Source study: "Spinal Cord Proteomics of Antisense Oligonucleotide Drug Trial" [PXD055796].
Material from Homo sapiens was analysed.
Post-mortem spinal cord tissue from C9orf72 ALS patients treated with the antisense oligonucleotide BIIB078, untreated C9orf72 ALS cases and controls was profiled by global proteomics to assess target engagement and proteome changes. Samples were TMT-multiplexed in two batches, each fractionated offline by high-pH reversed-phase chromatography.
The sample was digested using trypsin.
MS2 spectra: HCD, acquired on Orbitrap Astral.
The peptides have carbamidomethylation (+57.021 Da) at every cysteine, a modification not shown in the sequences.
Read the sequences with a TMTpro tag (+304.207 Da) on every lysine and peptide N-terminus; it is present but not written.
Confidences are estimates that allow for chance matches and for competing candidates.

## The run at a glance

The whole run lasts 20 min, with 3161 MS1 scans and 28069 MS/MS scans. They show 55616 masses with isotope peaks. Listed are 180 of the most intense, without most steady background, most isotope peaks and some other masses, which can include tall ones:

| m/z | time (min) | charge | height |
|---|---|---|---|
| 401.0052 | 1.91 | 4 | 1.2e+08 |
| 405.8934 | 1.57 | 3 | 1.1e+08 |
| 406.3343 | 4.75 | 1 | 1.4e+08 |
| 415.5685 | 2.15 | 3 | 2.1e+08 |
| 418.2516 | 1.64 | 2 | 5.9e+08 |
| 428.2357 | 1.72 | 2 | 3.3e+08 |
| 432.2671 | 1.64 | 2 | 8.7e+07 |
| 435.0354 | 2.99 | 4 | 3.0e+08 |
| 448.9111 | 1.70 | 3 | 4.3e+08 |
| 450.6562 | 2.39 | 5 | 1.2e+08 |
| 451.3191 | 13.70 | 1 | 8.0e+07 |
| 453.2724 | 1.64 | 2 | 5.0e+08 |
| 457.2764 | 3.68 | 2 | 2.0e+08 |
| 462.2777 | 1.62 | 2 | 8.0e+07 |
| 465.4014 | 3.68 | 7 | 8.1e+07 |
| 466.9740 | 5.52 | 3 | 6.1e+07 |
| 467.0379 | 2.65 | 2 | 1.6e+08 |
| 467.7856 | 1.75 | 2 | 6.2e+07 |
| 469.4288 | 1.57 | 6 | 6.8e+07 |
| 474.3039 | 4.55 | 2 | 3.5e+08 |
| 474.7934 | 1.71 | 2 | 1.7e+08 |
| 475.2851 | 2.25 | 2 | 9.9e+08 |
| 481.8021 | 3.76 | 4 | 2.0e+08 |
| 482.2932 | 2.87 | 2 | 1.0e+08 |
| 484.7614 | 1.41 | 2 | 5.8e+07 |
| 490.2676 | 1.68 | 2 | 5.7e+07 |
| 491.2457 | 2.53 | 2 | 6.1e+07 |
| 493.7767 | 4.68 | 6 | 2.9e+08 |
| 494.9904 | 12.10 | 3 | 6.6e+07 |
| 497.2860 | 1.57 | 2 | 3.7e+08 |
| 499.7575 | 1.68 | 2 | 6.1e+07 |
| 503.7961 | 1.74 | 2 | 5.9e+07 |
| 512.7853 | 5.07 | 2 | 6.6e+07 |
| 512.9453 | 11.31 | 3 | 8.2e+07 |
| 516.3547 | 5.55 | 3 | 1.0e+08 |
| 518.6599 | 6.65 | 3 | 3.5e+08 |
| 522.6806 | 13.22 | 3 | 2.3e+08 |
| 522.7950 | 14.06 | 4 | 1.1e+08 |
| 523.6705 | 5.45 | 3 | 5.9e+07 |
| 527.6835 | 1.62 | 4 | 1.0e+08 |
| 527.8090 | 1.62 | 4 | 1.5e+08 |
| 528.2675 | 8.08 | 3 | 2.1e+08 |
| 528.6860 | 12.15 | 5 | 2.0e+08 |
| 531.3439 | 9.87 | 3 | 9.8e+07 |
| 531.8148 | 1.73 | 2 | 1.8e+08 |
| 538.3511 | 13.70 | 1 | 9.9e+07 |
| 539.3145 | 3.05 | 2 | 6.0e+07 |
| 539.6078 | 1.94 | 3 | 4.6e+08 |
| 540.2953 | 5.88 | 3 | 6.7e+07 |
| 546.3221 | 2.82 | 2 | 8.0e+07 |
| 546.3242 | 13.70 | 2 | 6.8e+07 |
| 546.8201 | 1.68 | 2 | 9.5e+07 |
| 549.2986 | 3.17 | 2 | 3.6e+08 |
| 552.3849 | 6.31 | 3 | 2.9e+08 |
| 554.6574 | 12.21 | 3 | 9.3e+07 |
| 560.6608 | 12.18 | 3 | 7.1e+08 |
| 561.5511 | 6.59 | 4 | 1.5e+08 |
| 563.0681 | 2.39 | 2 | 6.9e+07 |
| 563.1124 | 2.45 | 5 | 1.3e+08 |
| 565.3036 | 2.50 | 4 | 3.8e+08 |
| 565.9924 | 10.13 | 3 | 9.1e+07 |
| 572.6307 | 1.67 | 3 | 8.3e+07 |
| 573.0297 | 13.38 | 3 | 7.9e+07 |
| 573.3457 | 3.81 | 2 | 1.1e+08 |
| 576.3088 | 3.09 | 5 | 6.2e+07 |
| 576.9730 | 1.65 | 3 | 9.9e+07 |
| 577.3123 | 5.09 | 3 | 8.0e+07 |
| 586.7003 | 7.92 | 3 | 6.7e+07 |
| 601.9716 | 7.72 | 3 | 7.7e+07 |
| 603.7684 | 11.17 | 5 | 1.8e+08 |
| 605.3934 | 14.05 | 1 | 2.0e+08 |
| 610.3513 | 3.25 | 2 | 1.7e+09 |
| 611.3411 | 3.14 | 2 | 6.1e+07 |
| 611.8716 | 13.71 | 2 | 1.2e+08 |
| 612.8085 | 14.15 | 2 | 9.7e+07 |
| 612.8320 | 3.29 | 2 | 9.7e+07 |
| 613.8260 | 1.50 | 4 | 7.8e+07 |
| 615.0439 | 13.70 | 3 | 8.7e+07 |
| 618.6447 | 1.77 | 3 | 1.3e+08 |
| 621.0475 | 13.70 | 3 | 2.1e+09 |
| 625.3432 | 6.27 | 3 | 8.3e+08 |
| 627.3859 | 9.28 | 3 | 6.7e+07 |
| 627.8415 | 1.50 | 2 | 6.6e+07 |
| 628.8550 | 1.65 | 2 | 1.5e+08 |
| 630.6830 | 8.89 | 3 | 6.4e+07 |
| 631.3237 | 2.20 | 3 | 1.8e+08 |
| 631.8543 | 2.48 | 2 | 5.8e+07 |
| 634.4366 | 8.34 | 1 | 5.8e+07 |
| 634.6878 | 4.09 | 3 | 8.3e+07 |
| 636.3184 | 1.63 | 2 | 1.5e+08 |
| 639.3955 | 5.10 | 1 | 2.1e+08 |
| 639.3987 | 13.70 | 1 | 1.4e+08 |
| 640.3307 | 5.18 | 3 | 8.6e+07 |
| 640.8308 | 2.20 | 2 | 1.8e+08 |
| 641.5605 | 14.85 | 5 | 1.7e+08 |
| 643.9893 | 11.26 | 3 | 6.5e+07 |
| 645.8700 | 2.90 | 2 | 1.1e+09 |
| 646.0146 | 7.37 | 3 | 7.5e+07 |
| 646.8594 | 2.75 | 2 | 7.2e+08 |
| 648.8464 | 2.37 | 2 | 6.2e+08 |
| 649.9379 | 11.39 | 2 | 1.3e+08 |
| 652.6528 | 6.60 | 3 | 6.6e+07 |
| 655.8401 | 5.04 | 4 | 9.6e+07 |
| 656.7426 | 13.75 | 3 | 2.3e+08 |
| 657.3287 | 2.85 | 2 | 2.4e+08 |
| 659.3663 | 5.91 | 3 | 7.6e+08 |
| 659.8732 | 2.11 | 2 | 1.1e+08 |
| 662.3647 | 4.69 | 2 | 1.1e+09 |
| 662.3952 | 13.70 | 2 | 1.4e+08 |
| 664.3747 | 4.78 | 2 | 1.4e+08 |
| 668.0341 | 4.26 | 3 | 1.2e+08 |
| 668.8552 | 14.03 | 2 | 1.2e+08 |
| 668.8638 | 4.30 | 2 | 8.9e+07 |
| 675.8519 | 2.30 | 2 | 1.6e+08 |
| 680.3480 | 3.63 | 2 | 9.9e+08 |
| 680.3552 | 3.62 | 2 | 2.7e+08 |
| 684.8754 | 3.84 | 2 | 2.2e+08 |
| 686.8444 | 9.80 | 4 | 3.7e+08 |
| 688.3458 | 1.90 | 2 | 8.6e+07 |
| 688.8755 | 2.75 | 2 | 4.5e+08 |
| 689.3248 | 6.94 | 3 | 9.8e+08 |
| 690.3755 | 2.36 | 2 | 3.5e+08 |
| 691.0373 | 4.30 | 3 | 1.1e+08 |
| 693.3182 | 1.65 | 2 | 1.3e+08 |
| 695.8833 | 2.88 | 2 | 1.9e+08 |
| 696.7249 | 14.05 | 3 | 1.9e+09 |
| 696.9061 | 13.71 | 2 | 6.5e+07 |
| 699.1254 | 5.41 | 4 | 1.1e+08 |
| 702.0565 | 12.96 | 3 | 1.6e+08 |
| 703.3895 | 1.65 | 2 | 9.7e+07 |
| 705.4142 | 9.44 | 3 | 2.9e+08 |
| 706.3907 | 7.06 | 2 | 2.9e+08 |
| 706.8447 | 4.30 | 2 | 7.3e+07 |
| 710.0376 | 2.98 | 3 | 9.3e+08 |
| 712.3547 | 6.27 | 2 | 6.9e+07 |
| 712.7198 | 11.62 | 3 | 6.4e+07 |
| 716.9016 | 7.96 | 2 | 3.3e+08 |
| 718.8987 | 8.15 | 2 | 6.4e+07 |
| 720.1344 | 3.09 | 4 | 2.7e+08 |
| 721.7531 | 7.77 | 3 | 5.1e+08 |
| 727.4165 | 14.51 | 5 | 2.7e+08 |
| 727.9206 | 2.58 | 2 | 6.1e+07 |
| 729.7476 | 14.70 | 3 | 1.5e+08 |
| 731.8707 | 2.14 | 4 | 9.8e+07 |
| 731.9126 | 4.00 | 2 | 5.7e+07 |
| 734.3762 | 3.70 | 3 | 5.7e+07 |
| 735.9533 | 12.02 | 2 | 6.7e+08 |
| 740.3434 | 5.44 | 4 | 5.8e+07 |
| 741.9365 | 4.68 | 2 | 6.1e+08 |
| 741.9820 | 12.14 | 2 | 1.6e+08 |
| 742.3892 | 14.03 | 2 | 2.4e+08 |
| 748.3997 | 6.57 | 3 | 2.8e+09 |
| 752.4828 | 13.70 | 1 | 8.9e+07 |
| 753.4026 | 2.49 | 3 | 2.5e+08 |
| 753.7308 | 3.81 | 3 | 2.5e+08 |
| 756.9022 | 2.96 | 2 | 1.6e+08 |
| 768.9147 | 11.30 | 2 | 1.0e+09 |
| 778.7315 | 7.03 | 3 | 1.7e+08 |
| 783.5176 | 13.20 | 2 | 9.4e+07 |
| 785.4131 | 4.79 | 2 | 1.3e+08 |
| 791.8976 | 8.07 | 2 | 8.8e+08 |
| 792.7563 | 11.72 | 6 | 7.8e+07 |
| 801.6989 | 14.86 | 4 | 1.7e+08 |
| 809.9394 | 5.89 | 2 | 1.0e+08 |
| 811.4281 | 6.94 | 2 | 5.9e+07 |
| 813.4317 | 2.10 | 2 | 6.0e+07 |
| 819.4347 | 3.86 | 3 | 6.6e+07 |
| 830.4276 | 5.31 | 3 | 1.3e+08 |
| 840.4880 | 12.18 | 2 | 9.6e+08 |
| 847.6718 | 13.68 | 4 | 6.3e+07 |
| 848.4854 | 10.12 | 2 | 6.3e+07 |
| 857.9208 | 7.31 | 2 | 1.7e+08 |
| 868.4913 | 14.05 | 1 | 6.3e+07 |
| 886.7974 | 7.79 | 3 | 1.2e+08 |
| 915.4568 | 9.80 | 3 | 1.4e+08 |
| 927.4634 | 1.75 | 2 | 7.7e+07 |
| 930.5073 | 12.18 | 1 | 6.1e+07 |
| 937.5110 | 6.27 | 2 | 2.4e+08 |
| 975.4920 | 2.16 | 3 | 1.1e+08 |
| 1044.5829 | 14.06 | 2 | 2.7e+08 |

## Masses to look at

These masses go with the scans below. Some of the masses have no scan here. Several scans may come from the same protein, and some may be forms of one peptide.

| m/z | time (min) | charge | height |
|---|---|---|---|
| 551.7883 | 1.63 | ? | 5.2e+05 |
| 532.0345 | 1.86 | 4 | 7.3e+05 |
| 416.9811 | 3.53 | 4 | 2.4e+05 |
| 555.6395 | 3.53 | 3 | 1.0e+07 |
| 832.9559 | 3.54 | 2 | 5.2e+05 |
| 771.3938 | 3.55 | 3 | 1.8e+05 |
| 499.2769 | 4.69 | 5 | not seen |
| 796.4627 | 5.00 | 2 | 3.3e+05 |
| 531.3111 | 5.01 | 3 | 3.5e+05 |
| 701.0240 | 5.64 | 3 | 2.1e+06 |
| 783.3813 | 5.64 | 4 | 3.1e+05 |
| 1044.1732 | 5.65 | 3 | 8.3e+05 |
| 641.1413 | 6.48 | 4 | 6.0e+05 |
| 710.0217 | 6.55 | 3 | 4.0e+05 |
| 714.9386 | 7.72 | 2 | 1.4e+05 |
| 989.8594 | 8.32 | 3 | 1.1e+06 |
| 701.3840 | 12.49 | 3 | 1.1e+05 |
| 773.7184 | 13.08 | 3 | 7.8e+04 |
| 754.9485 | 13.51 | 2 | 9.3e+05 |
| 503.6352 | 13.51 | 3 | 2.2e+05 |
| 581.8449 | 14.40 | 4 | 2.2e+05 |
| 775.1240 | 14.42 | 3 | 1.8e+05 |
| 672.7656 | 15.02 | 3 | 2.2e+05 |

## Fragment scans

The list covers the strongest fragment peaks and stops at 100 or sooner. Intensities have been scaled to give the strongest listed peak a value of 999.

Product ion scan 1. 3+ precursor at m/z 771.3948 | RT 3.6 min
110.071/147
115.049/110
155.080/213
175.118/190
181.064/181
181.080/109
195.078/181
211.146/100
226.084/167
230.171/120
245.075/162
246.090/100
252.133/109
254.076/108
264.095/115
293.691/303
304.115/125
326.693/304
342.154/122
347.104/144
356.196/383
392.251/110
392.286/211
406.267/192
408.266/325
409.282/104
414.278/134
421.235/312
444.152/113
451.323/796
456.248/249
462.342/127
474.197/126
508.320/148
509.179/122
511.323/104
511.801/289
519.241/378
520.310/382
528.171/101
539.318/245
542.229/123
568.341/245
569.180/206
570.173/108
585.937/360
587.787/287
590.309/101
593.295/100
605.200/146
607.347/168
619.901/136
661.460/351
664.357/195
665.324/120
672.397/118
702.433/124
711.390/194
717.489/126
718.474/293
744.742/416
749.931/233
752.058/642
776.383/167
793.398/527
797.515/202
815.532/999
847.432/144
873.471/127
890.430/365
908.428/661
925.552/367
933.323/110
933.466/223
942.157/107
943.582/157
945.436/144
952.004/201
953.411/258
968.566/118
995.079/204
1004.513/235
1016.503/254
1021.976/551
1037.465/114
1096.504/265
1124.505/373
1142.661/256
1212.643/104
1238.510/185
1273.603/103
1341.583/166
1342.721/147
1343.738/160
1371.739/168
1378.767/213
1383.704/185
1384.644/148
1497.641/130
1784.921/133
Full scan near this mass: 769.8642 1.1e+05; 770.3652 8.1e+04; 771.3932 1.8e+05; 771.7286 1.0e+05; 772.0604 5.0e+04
Top candidate: SQSGEDESMNQPGPIK - 99%
Source protein: Peroxisomal ATPase PEX1 (PEX1, O43933)
Peak assignments:
mz,ion
815.532,y5+
451.323,y1+
908.428,b6+
793.398,b5+
520.310,b2+
1124.505,b8+
890.430,b6-H2O+
661.460,y3+
408.266,y5++
718.474,y4+
1096.504,a8+
664.357,b4+
1238.510,b9-NH3+
607.347,b3+
776.383,b5-NH3+
943.582,y6+
1497.641,b11+
1037.465,b7+
392.251,b1+
252.133,internal PGP
590.309,b3-NH3+

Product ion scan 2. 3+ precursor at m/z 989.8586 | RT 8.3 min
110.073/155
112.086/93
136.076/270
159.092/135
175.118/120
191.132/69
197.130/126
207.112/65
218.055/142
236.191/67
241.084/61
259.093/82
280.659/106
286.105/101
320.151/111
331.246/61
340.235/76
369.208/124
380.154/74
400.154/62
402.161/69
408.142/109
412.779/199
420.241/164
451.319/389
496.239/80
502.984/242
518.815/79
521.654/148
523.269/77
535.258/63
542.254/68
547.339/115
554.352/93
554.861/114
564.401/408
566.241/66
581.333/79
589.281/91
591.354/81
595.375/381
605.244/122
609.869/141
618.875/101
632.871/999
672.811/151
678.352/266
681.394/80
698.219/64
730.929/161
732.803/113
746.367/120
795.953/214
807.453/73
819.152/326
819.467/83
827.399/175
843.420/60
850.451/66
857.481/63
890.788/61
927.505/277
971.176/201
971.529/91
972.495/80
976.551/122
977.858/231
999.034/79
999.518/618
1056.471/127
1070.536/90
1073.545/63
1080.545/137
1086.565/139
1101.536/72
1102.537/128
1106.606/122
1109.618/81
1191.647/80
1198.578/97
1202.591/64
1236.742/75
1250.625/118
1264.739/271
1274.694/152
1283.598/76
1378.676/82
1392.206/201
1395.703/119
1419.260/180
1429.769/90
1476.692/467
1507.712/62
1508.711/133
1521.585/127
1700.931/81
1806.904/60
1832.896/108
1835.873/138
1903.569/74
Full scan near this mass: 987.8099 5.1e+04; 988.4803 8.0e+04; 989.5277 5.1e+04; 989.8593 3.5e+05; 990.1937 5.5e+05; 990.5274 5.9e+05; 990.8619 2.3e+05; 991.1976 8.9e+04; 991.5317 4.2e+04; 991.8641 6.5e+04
Top candidate: DKPSVEPVEEYDYEDLK - 99%
Source protein: HBS1-like protein (HBS1L, Q9Y450)
Peak assignments:
mz,ion
632.871,b6++
564.401,y2+
451.319,y1+
1264.739,b6+
136.076,Imm-Y
420.241,b1+
730.929,b8++
1274.694,y16++
1086.565,y6+
1080.545,b13++
1250.625,b16-NH3++
408.142,internal EYD
1832.896,y12+
971.529,y5+
1378.676,y8+
1700.931,b10-H2O+
681.394,b7++
999.034,b12++
518.815,b4++
1236.742,a6+
1202.591,b15++
1507.712,y9+
843.420,y11-H2O++

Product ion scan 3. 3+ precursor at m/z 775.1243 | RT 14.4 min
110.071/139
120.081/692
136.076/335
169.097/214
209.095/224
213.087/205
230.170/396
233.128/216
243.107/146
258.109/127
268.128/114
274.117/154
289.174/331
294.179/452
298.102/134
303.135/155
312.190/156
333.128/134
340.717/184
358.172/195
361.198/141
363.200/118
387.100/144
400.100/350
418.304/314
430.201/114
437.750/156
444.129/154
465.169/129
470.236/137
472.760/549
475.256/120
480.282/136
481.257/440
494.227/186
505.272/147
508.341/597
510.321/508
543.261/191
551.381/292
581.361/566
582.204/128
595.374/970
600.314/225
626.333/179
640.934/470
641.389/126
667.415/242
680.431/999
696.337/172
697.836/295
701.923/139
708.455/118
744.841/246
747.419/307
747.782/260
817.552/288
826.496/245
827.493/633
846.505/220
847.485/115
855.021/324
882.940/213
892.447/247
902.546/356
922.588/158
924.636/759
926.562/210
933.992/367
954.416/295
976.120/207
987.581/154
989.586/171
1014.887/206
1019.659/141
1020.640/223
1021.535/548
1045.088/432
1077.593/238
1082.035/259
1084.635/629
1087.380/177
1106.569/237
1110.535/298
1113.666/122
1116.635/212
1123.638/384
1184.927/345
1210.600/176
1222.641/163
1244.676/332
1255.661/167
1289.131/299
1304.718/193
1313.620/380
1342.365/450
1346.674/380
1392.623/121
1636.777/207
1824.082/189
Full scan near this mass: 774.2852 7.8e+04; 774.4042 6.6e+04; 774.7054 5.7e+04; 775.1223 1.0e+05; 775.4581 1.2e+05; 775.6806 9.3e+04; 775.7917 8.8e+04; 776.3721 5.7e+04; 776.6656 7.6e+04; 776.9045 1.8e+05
Top candidate: YIVFVTNYPLTISGK - 99%
Source protein: Isoform 2 of Medium-chain acyl-CoA ligase ACSF2, mitochondrial (ACSF2, Q96CM8-2) (or a close relative)
Peak assignments:
mz,ion
680.431,b3+
595.374,y3+
120.081,Imm-F
827.493,b4+
508.341,y2+
581.361,b2+
510.321,y7++
294.179,internal PLT-H2O
1123.638,b7-H2O+
136.076,Imm-Y
926.562,b5+
1304.718,b8+
922.588,y6+
312.190,internal PLT
475.256,internal YPLT
708.455,y4+

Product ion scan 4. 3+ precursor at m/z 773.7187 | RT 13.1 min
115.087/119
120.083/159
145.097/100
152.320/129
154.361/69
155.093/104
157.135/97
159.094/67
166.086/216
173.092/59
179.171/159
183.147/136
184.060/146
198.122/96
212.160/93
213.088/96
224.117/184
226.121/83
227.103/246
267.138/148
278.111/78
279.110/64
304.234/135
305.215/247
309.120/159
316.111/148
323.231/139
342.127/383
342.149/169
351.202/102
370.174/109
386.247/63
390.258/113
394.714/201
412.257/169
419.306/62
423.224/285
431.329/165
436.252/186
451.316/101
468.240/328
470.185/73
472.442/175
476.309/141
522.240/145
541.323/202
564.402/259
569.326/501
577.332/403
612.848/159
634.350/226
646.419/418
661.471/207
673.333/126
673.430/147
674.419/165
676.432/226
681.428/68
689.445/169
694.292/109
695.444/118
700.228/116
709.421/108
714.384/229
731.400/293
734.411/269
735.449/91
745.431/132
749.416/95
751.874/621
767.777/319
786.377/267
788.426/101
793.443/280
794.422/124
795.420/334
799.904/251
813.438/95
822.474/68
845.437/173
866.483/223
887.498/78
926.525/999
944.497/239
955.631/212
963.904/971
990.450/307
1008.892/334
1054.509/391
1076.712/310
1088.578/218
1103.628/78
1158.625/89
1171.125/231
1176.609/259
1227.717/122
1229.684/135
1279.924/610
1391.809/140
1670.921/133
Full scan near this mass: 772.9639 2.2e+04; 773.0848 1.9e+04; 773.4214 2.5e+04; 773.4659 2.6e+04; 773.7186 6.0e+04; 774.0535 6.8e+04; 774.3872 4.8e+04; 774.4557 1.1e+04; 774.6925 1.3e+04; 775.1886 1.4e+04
Top candidate: GTGGGPGGPEGGDAEGPITALTF - 90%
Source protein: Solute carrier family 12 member 9 (SLC12A9, Q9BXP2)
Peak assignments:
mz,ion
577.332,b4+
731.400,b6+
305.215,whole tag
634.350,b5+
166.086,y1+
845.437,b8+
120.083,Imm-F
267.138,y2+
788.426,b7+

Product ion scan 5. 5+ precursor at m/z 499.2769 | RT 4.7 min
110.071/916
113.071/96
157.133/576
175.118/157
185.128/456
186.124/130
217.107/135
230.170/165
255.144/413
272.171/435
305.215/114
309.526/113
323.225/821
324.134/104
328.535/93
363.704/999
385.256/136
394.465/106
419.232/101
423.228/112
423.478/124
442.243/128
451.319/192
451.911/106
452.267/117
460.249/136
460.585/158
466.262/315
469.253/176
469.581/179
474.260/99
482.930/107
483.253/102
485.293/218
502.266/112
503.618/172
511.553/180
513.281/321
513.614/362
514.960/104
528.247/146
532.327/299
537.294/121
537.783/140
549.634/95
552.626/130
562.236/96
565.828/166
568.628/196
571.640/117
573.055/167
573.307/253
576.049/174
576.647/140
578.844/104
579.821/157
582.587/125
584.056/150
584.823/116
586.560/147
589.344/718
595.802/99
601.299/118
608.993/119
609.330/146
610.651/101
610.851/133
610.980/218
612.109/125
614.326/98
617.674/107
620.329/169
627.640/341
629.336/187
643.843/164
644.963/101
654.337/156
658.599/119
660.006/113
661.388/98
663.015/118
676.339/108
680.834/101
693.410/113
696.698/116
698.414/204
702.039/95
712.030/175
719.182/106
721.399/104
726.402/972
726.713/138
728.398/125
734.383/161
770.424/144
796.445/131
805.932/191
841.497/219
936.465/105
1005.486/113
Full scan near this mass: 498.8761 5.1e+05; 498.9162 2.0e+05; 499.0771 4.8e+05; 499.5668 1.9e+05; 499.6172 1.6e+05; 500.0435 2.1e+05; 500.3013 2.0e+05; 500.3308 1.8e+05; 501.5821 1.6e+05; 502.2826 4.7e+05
Top candidate: no peptide assigned

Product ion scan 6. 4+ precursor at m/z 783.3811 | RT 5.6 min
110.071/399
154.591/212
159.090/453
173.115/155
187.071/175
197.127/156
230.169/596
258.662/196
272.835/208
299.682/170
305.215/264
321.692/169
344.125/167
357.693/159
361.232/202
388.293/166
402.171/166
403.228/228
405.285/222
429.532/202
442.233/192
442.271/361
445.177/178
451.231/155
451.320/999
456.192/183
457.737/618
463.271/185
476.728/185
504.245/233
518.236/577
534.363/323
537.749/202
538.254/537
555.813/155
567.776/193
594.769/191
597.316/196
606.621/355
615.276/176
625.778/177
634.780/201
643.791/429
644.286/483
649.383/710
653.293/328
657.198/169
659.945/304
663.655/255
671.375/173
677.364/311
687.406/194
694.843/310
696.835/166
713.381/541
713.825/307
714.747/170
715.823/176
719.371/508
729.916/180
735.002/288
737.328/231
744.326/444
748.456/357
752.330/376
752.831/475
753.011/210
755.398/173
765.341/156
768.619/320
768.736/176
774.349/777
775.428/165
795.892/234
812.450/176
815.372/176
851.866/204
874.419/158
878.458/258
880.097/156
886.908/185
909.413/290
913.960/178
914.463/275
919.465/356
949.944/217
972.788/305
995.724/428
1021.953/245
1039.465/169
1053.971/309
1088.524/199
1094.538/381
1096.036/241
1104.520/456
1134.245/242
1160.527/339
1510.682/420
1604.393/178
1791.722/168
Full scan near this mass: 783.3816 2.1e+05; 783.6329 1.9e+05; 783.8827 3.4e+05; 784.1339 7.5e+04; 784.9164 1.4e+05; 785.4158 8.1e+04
Top candidate: HTQENCETWGVNGETGTLVDM[+15.9949]K - 99%
Source protein: T-complex protein 1 subunit gamma (CCT3, P49368)
Peak assignments:
mz,ion
451.320,y1+
774.349,b10++
649.383,y3-CH4SO+
457.737,b5++
713.381,y3+
644.286,b8-NH3++
159.090,Imm-W
643.791,b8-H2O++
110.071,Imm-H
442.271,b1+
748.456,y4-CH4SO+
909.413,b13++
914.463,b5+
305.215,whole tag
737.328,b9-NH3++
537.749,b6++
463.271,y5++
913.960,y14++
815.372,b11-NH3++
812.450,y4+
671.375,b3+
299.682,y2++
765.341,b10-H2O++

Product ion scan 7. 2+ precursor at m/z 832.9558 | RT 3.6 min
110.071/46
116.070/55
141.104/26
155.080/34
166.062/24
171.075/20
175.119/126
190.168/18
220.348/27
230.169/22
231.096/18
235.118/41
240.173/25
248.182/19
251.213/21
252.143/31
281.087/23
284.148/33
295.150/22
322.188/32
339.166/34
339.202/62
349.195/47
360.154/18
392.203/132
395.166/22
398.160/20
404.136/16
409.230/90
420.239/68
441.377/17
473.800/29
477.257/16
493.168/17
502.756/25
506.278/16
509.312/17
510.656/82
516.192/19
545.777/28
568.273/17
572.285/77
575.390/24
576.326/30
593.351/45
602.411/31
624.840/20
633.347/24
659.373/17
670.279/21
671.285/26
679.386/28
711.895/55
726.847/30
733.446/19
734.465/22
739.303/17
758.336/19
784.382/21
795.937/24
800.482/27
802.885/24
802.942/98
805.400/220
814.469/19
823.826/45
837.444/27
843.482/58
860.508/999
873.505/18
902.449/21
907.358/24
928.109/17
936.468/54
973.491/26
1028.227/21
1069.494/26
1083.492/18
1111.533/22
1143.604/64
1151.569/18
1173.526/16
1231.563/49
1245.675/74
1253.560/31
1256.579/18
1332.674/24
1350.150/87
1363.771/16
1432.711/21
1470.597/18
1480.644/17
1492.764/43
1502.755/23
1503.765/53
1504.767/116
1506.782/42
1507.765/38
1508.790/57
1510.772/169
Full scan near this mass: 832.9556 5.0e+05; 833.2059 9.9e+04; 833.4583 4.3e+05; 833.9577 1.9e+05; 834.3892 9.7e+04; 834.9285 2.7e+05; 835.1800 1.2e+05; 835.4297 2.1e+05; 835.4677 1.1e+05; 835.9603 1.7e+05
Top candidate: DGVGGDPAVALPHR - 99%
Source protein: Protein ERGIC-53 (LMAN1, P49257)
Peak assignments:
mz,ion
860.508,y8+
805.400,b6+
392.203,y3-NH3+
175.119,y1+
409.230,y3+
1245.675,y13+
420.239,b1+
1143.604,b10+
339.202,internal PAVA
843.482,y8-NH3+
110.071,Imm-H
593.351,y5+
235.118,internal PH
576.326,b3+
973.491,b8+
633.347,b4+
295.150,y2-NH3+
902.449,b7+
477.257,b2+

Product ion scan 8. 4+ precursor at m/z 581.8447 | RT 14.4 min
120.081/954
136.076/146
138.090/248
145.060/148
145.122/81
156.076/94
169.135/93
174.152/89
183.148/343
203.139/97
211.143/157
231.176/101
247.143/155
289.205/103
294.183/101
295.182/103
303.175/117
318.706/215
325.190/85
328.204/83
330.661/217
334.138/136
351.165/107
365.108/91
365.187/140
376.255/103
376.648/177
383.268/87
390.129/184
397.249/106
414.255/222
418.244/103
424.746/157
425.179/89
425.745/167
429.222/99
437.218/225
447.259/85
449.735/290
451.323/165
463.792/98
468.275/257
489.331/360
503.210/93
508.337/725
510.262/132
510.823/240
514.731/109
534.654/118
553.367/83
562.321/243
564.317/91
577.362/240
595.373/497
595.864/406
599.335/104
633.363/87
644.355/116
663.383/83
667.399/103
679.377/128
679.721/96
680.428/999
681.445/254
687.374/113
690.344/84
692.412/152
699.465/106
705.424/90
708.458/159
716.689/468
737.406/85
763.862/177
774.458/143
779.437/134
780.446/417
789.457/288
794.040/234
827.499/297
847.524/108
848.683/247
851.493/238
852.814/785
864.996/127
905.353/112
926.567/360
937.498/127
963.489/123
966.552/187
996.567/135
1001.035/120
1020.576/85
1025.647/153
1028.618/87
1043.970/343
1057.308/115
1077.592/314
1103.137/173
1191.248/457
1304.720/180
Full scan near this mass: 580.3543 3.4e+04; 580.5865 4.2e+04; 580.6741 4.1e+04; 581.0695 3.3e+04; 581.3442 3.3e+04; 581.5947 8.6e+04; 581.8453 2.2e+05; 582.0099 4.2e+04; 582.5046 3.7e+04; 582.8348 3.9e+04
Top candidate: YIVFVTNYPLTISGK picked at isotope +1 - 99%
Source protein: Isoform 2 of Medium-chain acyl-CoA ligase ACSF2, mitochondrial (ACSF2, Q96CM8-2) (or a close relative)
Peak assignments:
mz,ion
680.428,b3+
120.081,Imm-F
508.337,y2+
595.373,y3+
926.567,b5+
827.499,b4+
468.275,b1+
577.362,y3-H2O+
1304.720,b8+
451.323,y1+
708.458,y4+
136.076,Imm-Y
447.259,internal VFVT
553.367,a2+

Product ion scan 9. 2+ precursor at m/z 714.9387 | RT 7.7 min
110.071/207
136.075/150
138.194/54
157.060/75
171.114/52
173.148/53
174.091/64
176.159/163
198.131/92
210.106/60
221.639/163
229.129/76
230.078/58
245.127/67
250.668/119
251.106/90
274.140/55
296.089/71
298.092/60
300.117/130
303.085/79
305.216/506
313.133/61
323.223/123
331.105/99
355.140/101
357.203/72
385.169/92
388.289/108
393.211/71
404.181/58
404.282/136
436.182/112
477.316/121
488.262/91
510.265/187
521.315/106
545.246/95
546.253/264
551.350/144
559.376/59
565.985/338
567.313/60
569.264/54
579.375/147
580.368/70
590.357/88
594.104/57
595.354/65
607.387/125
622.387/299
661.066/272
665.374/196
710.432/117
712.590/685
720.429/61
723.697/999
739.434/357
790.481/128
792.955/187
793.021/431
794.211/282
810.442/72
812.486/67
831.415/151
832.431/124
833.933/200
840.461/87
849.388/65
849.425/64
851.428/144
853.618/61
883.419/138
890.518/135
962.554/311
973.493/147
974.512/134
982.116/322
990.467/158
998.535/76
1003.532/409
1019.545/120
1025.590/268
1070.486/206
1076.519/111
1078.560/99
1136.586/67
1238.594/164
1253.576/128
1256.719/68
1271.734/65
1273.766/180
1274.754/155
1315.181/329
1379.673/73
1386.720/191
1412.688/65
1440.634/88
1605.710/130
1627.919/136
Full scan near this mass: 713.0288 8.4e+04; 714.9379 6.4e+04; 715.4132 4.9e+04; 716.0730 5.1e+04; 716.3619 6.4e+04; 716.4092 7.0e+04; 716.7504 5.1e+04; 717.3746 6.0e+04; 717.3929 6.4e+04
Top candidate: unknown

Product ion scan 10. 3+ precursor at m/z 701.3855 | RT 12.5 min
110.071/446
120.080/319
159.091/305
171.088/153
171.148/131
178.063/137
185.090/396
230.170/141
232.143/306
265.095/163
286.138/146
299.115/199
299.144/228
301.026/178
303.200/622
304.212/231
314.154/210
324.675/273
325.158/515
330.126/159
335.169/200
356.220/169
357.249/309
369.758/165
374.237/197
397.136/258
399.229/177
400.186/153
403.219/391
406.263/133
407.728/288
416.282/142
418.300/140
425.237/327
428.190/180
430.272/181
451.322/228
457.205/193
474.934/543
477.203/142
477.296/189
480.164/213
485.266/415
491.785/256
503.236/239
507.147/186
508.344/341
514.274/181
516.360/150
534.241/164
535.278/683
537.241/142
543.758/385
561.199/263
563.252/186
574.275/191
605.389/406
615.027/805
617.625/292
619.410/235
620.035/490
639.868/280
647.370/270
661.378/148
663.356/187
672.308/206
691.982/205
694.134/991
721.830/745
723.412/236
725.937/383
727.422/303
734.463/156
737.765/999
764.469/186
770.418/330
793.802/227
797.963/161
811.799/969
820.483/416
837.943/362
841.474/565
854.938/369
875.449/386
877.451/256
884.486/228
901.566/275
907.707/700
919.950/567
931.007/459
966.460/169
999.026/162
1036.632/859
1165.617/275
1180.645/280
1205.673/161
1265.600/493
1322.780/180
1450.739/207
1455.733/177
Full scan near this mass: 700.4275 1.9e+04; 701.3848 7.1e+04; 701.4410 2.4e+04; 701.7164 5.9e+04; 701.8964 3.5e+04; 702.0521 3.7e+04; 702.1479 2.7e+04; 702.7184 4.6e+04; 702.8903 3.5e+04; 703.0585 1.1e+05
Top candidate: no confident match

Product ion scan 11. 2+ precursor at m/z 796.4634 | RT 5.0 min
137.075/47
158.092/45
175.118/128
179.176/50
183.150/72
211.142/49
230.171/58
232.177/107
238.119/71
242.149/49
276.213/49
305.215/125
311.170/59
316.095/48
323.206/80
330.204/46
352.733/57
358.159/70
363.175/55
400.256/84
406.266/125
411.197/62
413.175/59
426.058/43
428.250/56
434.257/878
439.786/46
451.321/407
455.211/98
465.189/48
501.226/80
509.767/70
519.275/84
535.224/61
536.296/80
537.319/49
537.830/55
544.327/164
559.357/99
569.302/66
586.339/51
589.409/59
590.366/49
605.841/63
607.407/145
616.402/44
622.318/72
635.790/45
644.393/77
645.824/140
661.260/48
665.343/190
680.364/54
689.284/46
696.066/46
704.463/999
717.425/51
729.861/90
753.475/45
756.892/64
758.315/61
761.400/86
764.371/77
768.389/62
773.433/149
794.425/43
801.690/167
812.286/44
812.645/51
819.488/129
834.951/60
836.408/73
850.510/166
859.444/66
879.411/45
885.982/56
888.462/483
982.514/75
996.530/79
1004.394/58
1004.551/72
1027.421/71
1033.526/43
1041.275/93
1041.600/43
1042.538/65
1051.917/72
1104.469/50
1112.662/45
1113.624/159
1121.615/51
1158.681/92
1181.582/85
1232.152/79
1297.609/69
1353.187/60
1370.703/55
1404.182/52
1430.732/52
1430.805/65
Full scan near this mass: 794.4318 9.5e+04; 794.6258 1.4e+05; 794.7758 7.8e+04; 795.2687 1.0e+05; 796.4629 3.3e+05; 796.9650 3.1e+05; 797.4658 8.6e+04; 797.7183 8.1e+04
Top candidate: EPLEDPGVK - 99%
Source protein: Transaldolase (TALDO1, P37837)
Peak assignments:
mz,ion
704.463,y4+
434.257,b1+
888.462,b5+
451.321,y1+
773.433,b4+
607.407,y3+
819.488,y5+
406.266,a1+
305.215,whole tag
455.211,internal PLED
1158.681,y8+
644.393,b3+
358.159,internal LED
1042.538,b7+
352.733,y4++
616.402,a3+

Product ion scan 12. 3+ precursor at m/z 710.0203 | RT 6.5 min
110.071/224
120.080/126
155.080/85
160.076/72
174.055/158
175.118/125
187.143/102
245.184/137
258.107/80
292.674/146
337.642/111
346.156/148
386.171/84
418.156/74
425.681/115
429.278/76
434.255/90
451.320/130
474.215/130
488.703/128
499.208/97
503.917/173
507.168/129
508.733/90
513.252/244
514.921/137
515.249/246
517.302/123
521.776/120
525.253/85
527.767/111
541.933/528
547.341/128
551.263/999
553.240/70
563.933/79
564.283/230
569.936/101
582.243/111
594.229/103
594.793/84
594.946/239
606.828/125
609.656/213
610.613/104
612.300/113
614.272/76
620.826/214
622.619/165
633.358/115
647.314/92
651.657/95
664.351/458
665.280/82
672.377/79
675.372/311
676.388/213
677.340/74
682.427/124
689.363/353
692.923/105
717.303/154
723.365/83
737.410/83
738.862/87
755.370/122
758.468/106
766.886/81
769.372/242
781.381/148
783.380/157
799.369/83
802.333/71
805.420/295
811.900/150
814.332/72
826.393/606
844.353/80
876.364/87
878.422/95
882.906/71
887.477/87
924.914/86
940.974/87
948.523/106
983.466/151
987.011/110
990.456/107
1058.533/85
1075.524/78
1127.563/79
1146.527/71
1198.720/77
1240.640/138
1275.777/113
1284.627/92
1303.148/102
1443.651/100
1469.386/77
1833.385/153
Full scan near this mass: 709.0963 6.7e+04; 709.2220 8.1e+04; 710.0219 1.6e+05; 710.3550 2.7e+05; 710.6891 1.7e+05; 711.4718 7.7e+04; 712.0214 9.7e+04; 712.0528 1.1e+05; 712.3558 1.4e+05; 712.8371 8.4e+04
Top candidate: ELEEQHGIHCNMTLL - 99%
Source protein: Transaldolase (TALDO1, P37837)
Peak assignments:
mz,ion
826.393,b11++
689.363,b9++
805.420,b4+
769.372,b10++
564.283,b7++
110.071,Imm-H
620.826,b8++
676.388,b3+
983.466,y8-H2O+
1240.640,b8+
245.184,y2+
507.168,internal CNMT
547.341,b2+
990.456,b14-NH3++
434.255,b1+
1058.533,y9+
1127.563,b7+
882.906,b12-H2O++

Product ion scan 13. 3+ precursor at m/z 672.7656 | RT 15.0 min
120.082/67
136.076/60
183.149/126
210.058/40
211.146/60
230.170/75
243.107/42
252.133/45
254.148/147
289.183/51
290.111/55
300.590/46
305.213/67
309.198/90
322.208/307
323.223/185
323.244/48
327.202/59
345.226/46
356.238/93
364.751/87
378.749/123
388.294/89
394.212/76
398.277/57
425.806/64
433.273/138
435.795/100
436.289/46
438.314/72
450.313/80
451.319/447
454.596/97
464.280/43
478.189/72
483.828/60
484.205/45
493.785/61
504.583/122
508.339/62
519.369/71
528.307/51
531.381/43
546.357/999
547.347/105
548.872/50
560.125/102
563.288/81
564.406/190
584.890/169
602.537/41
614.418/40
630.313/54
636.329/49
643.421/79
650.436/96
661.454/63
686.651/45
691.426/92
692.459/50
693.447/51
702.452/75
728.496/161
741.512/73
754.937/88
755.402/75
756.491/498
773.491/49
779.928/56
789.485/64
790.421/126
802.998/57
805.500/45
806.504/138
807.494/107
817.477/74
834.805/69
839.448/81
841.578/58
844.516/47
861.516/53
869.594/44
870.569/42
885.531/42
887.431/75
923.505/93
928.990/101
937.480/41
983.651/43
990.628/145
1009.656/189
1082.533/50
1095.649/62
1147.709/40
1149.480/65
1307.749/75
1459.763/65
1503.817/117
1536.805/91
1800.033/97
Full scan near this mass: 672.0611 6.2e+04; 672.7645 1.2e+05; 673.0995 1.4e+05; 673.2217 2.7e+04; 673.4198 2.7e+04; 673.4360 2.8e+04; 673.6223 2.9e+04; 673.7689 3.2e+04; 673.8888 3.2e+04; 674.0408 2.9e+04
Top candidate: GALPLLR[+0.9840]LANQLK - 99%
Source protein: Solute carrier family 12 member 9 (SLC12A9, Q9BXP2)
Peak assignments:
mz,ion
546.357,b3+
756.491,b5+
451.319,y1+
564.406,y2+
728.496,a5+
990.628,y6+
433.273,b2+
806.504,y4+
305.213,whole tag
789.485,y4-NH3+
692.459,y3+
1147.709,y7+

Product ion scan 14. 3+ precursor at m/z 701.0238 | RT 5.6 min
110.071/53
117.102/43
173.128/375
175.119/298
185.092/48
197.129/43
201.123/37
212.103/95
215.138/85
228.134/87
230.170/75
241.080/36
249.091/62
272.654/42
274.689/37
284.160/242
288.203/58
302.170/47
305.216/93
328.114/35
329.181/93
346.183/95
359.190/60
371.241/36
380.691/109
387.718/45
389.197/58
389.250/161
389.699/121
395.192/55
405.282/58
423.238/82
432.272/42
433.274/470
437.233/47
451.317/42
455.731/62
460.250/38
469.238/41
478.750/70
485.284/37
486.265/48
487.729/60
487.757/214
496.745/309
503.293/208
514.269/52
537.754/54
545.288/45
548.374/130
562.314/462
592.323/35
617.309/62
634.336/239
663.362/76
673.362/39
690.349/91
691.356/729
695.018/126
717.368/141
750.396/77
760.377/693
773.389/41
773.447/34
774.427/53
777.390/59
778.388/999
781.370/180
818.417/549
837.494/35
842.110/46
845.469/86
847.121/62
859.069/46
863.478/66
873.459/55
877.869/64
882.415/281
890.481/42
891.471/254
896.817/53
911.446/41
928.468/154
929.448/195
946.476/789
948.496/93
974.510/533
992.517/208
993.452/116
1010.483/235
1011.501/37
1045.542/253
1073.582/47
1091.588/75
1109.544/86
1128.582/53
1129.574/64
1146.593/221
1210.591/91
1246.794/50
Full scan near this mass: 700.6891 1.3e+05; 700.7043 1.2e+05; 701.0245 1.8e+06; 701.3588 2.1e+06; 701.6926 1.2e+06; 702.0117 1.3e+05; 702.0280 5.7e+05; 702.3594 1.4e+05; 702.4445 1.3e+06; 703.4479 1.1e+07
Top candidate: QEESITVQTM[+15.9949]MNTLR - 99%
Source protein: Secernin-1 (SCRN1, Q12765)
Peak assignments:
mz,ion
778.388,b4+
946.476,y8-CH4SO+
691.356,b3+
760.377,b4-H2O+
818.417,y7-CH4SO+
974.510,b6-H2O+
433.274,b1+
562.314,b2+
173.128,internal SI-CO
175.119,y1+
882.415,y7+
891.471,b5+
1045.542,y9-CH4SO+
284.160,internal SIT-H2O
634.336,y5+
1010.483,y8+
1146.593,y10-CH4SO+
503.293,y4+
992.517,b6+
781.370,y6+
389.250,y3+
717.368,y6-CH4SO+
695.018,precursor-H2O+++
993.452,y8-NH3+
305.216,whole tag
329.181,internal TVQ
1210.591,y10+
228.134,internal VQ
1109.544,y9+
215.138,internal IT
750.396,a4+
663.362,a3+
1091.588,b7+
863.478,a5+
617.309,y5-NH3+
249.091,internal TM[+15.9949]
288.203,y2+
873.459,b5-H2O+
486.265,y4-NH3+
1073.582,b7-H2O+
302.170,internal SIT
545.288,b2-NH3+
197.129,internal IT-H2O
485.284,y4-H2O+
201.123,internal SI
371.241,y3-H2O+

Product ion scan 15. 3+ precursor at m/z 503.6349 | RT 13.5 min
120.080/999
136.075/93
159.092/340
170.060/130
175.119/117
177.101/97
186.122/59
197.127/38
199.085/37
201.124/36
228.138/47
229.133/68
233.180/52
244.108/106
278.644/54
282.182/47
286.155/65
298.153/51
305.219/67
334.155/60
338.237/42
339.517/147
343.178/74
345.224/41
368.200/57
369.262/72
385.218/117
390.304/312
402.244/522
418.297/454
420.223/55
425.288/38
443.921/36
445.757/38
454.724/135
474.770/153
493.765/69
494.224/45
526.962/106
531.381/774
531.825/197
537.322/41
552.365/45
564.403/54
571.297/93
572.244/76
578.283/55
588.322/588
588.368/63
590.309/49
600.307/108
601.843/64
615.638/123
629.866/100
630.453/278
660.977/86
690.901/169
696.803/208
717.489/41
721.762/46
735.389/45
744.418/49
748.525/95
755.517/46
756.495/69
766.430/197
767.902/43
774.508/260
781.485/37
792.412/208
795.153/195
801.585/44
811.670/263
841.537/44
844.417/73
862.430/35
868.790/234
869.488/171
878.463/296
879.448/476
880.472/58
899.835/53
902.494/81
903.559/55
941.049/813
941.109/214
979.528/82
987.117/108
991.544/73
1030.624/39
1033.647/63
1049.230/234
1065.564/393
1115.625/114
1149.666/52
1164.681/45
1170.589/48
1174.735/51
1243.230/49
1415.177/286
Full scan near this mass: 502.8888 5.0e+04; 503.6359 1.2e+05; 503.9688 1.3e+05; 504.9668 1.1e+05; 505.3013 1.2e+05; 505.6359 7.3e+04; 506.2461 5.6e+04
Top candidate: LLVSGFWGVAR - 99%
Source protein: 7-dehydrocholesterol reductase (DHCR7, Q9UBM7)
Peak assignments:
mz,ion
120.080,Imm-F
531.381,b2+
588.322,y5+
402.244,y4+
879.448,y8+
418.297,b1+
159.092,Imm-W
390.304,a1+
630.453,b3+
774.508,b5+
792.412,y7+
175.119,y1+
385.218,y4-NH3+
244.108,internal WG
571.297,y5-NH3+
343.178,internal WGV
756.495,b5-H2O+
229.133,y2-NH3+
286.155,y5-NH3++
334.155,internal FW
368.200,y6++
903.559,b6-H2O+
735.389,y6+
1164.681,b8+
345.224,y3+
717.489,b4+
862.430,y8-NH3+

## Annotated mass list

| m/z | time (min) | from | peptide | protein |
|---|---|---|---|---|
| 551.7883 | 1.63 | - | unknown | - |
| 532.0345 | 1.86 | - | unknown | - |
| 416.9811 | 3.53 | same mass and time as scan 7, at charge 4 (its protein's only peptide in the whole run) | DGVGGDPAVALPHR | LMAN1 (rests on one peptide) |
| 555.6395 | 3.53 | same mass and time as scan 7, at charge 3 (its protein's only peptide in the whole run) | DGVGGDPAVALPHR | LMAN1 (rests on one peptide) |
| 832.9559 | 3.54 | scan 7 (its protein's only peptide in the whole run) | DGVGGDPAVALPHR | LMAN1 (rests on one peptide) |
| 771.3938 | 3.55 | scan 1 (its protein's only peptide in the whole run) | SQSGEDESMNQPGPIK | PEX1 (rests on one peptide) |
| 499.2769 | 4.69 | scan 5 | unknown | - |
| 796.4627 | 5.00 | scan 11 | EPLEDPGVK | TALDO1 |
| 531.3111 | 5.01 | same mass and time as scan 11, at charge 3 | EPLEDPGVK | TALDO1 |
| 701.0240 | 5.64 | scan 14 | QEESITVQTM[+15.9949]MNTLR | SCRN1 |
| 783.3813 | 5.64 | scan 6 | HTQENCETWGVNGETGTLVDM[+15.9949]K | CCT3 |
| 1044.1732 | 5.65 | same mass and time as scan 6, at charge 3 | HTQENCETWGVNGETGTLVDM[+15.9949]K | CCT3 |
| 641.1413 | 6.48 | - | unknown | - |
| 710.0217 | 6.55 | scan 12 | ELEEQHGIHCNMTLL | TALDO1 |
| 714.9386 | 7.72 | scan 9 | unknown | - |
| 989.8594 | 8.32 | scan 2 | DKPSVEPVEEYDYEDLK | HBS1L |
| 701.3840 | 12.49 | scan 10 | unknown | - |
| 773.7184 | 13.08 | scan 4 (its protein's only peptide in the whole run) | GTGGGPGGPEGGDAEGPITALTF | SLC12A9 (rests on one peptide) |
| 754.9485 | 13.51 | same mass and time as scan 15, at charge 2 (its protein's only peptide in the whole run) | LLVSGFWGVAR | DHCR7 (rests on one peptide) |
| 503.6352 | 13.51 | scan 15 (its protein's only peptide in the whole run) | LLVSGFWGVAR | DHCR7 (rests on one peptide) |
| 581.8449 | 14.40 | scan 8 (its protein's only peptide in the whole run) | YIVFVTNYPLTISGK picked at isotope +1 | ACSF2 (or a close relative) (rests on one peptide) |
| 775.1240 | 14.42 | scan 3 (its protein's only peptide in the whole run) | YIVFVTNYPLTISGK | ACSF2 (or a close relative) (rests on one peptide) |
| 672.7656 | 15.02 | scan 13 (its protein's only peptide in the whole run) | GALPLLR[+0.9840]LANQLK | SLC12A9 (rests on one peptide) |

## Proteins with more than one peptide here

- Scans 4 and 13: 2 peptides of Solute carrier family 12 member 9 (SLC12A9, Q9BXP2). These scans cover residues 543-555 and 848-870 of its 914 residues.
- Scans 11 and 12: 2 peptides of Transaldolase (TALDO1, P37837). These scans cover residues 155-169 and 207-215 of its 337 residues.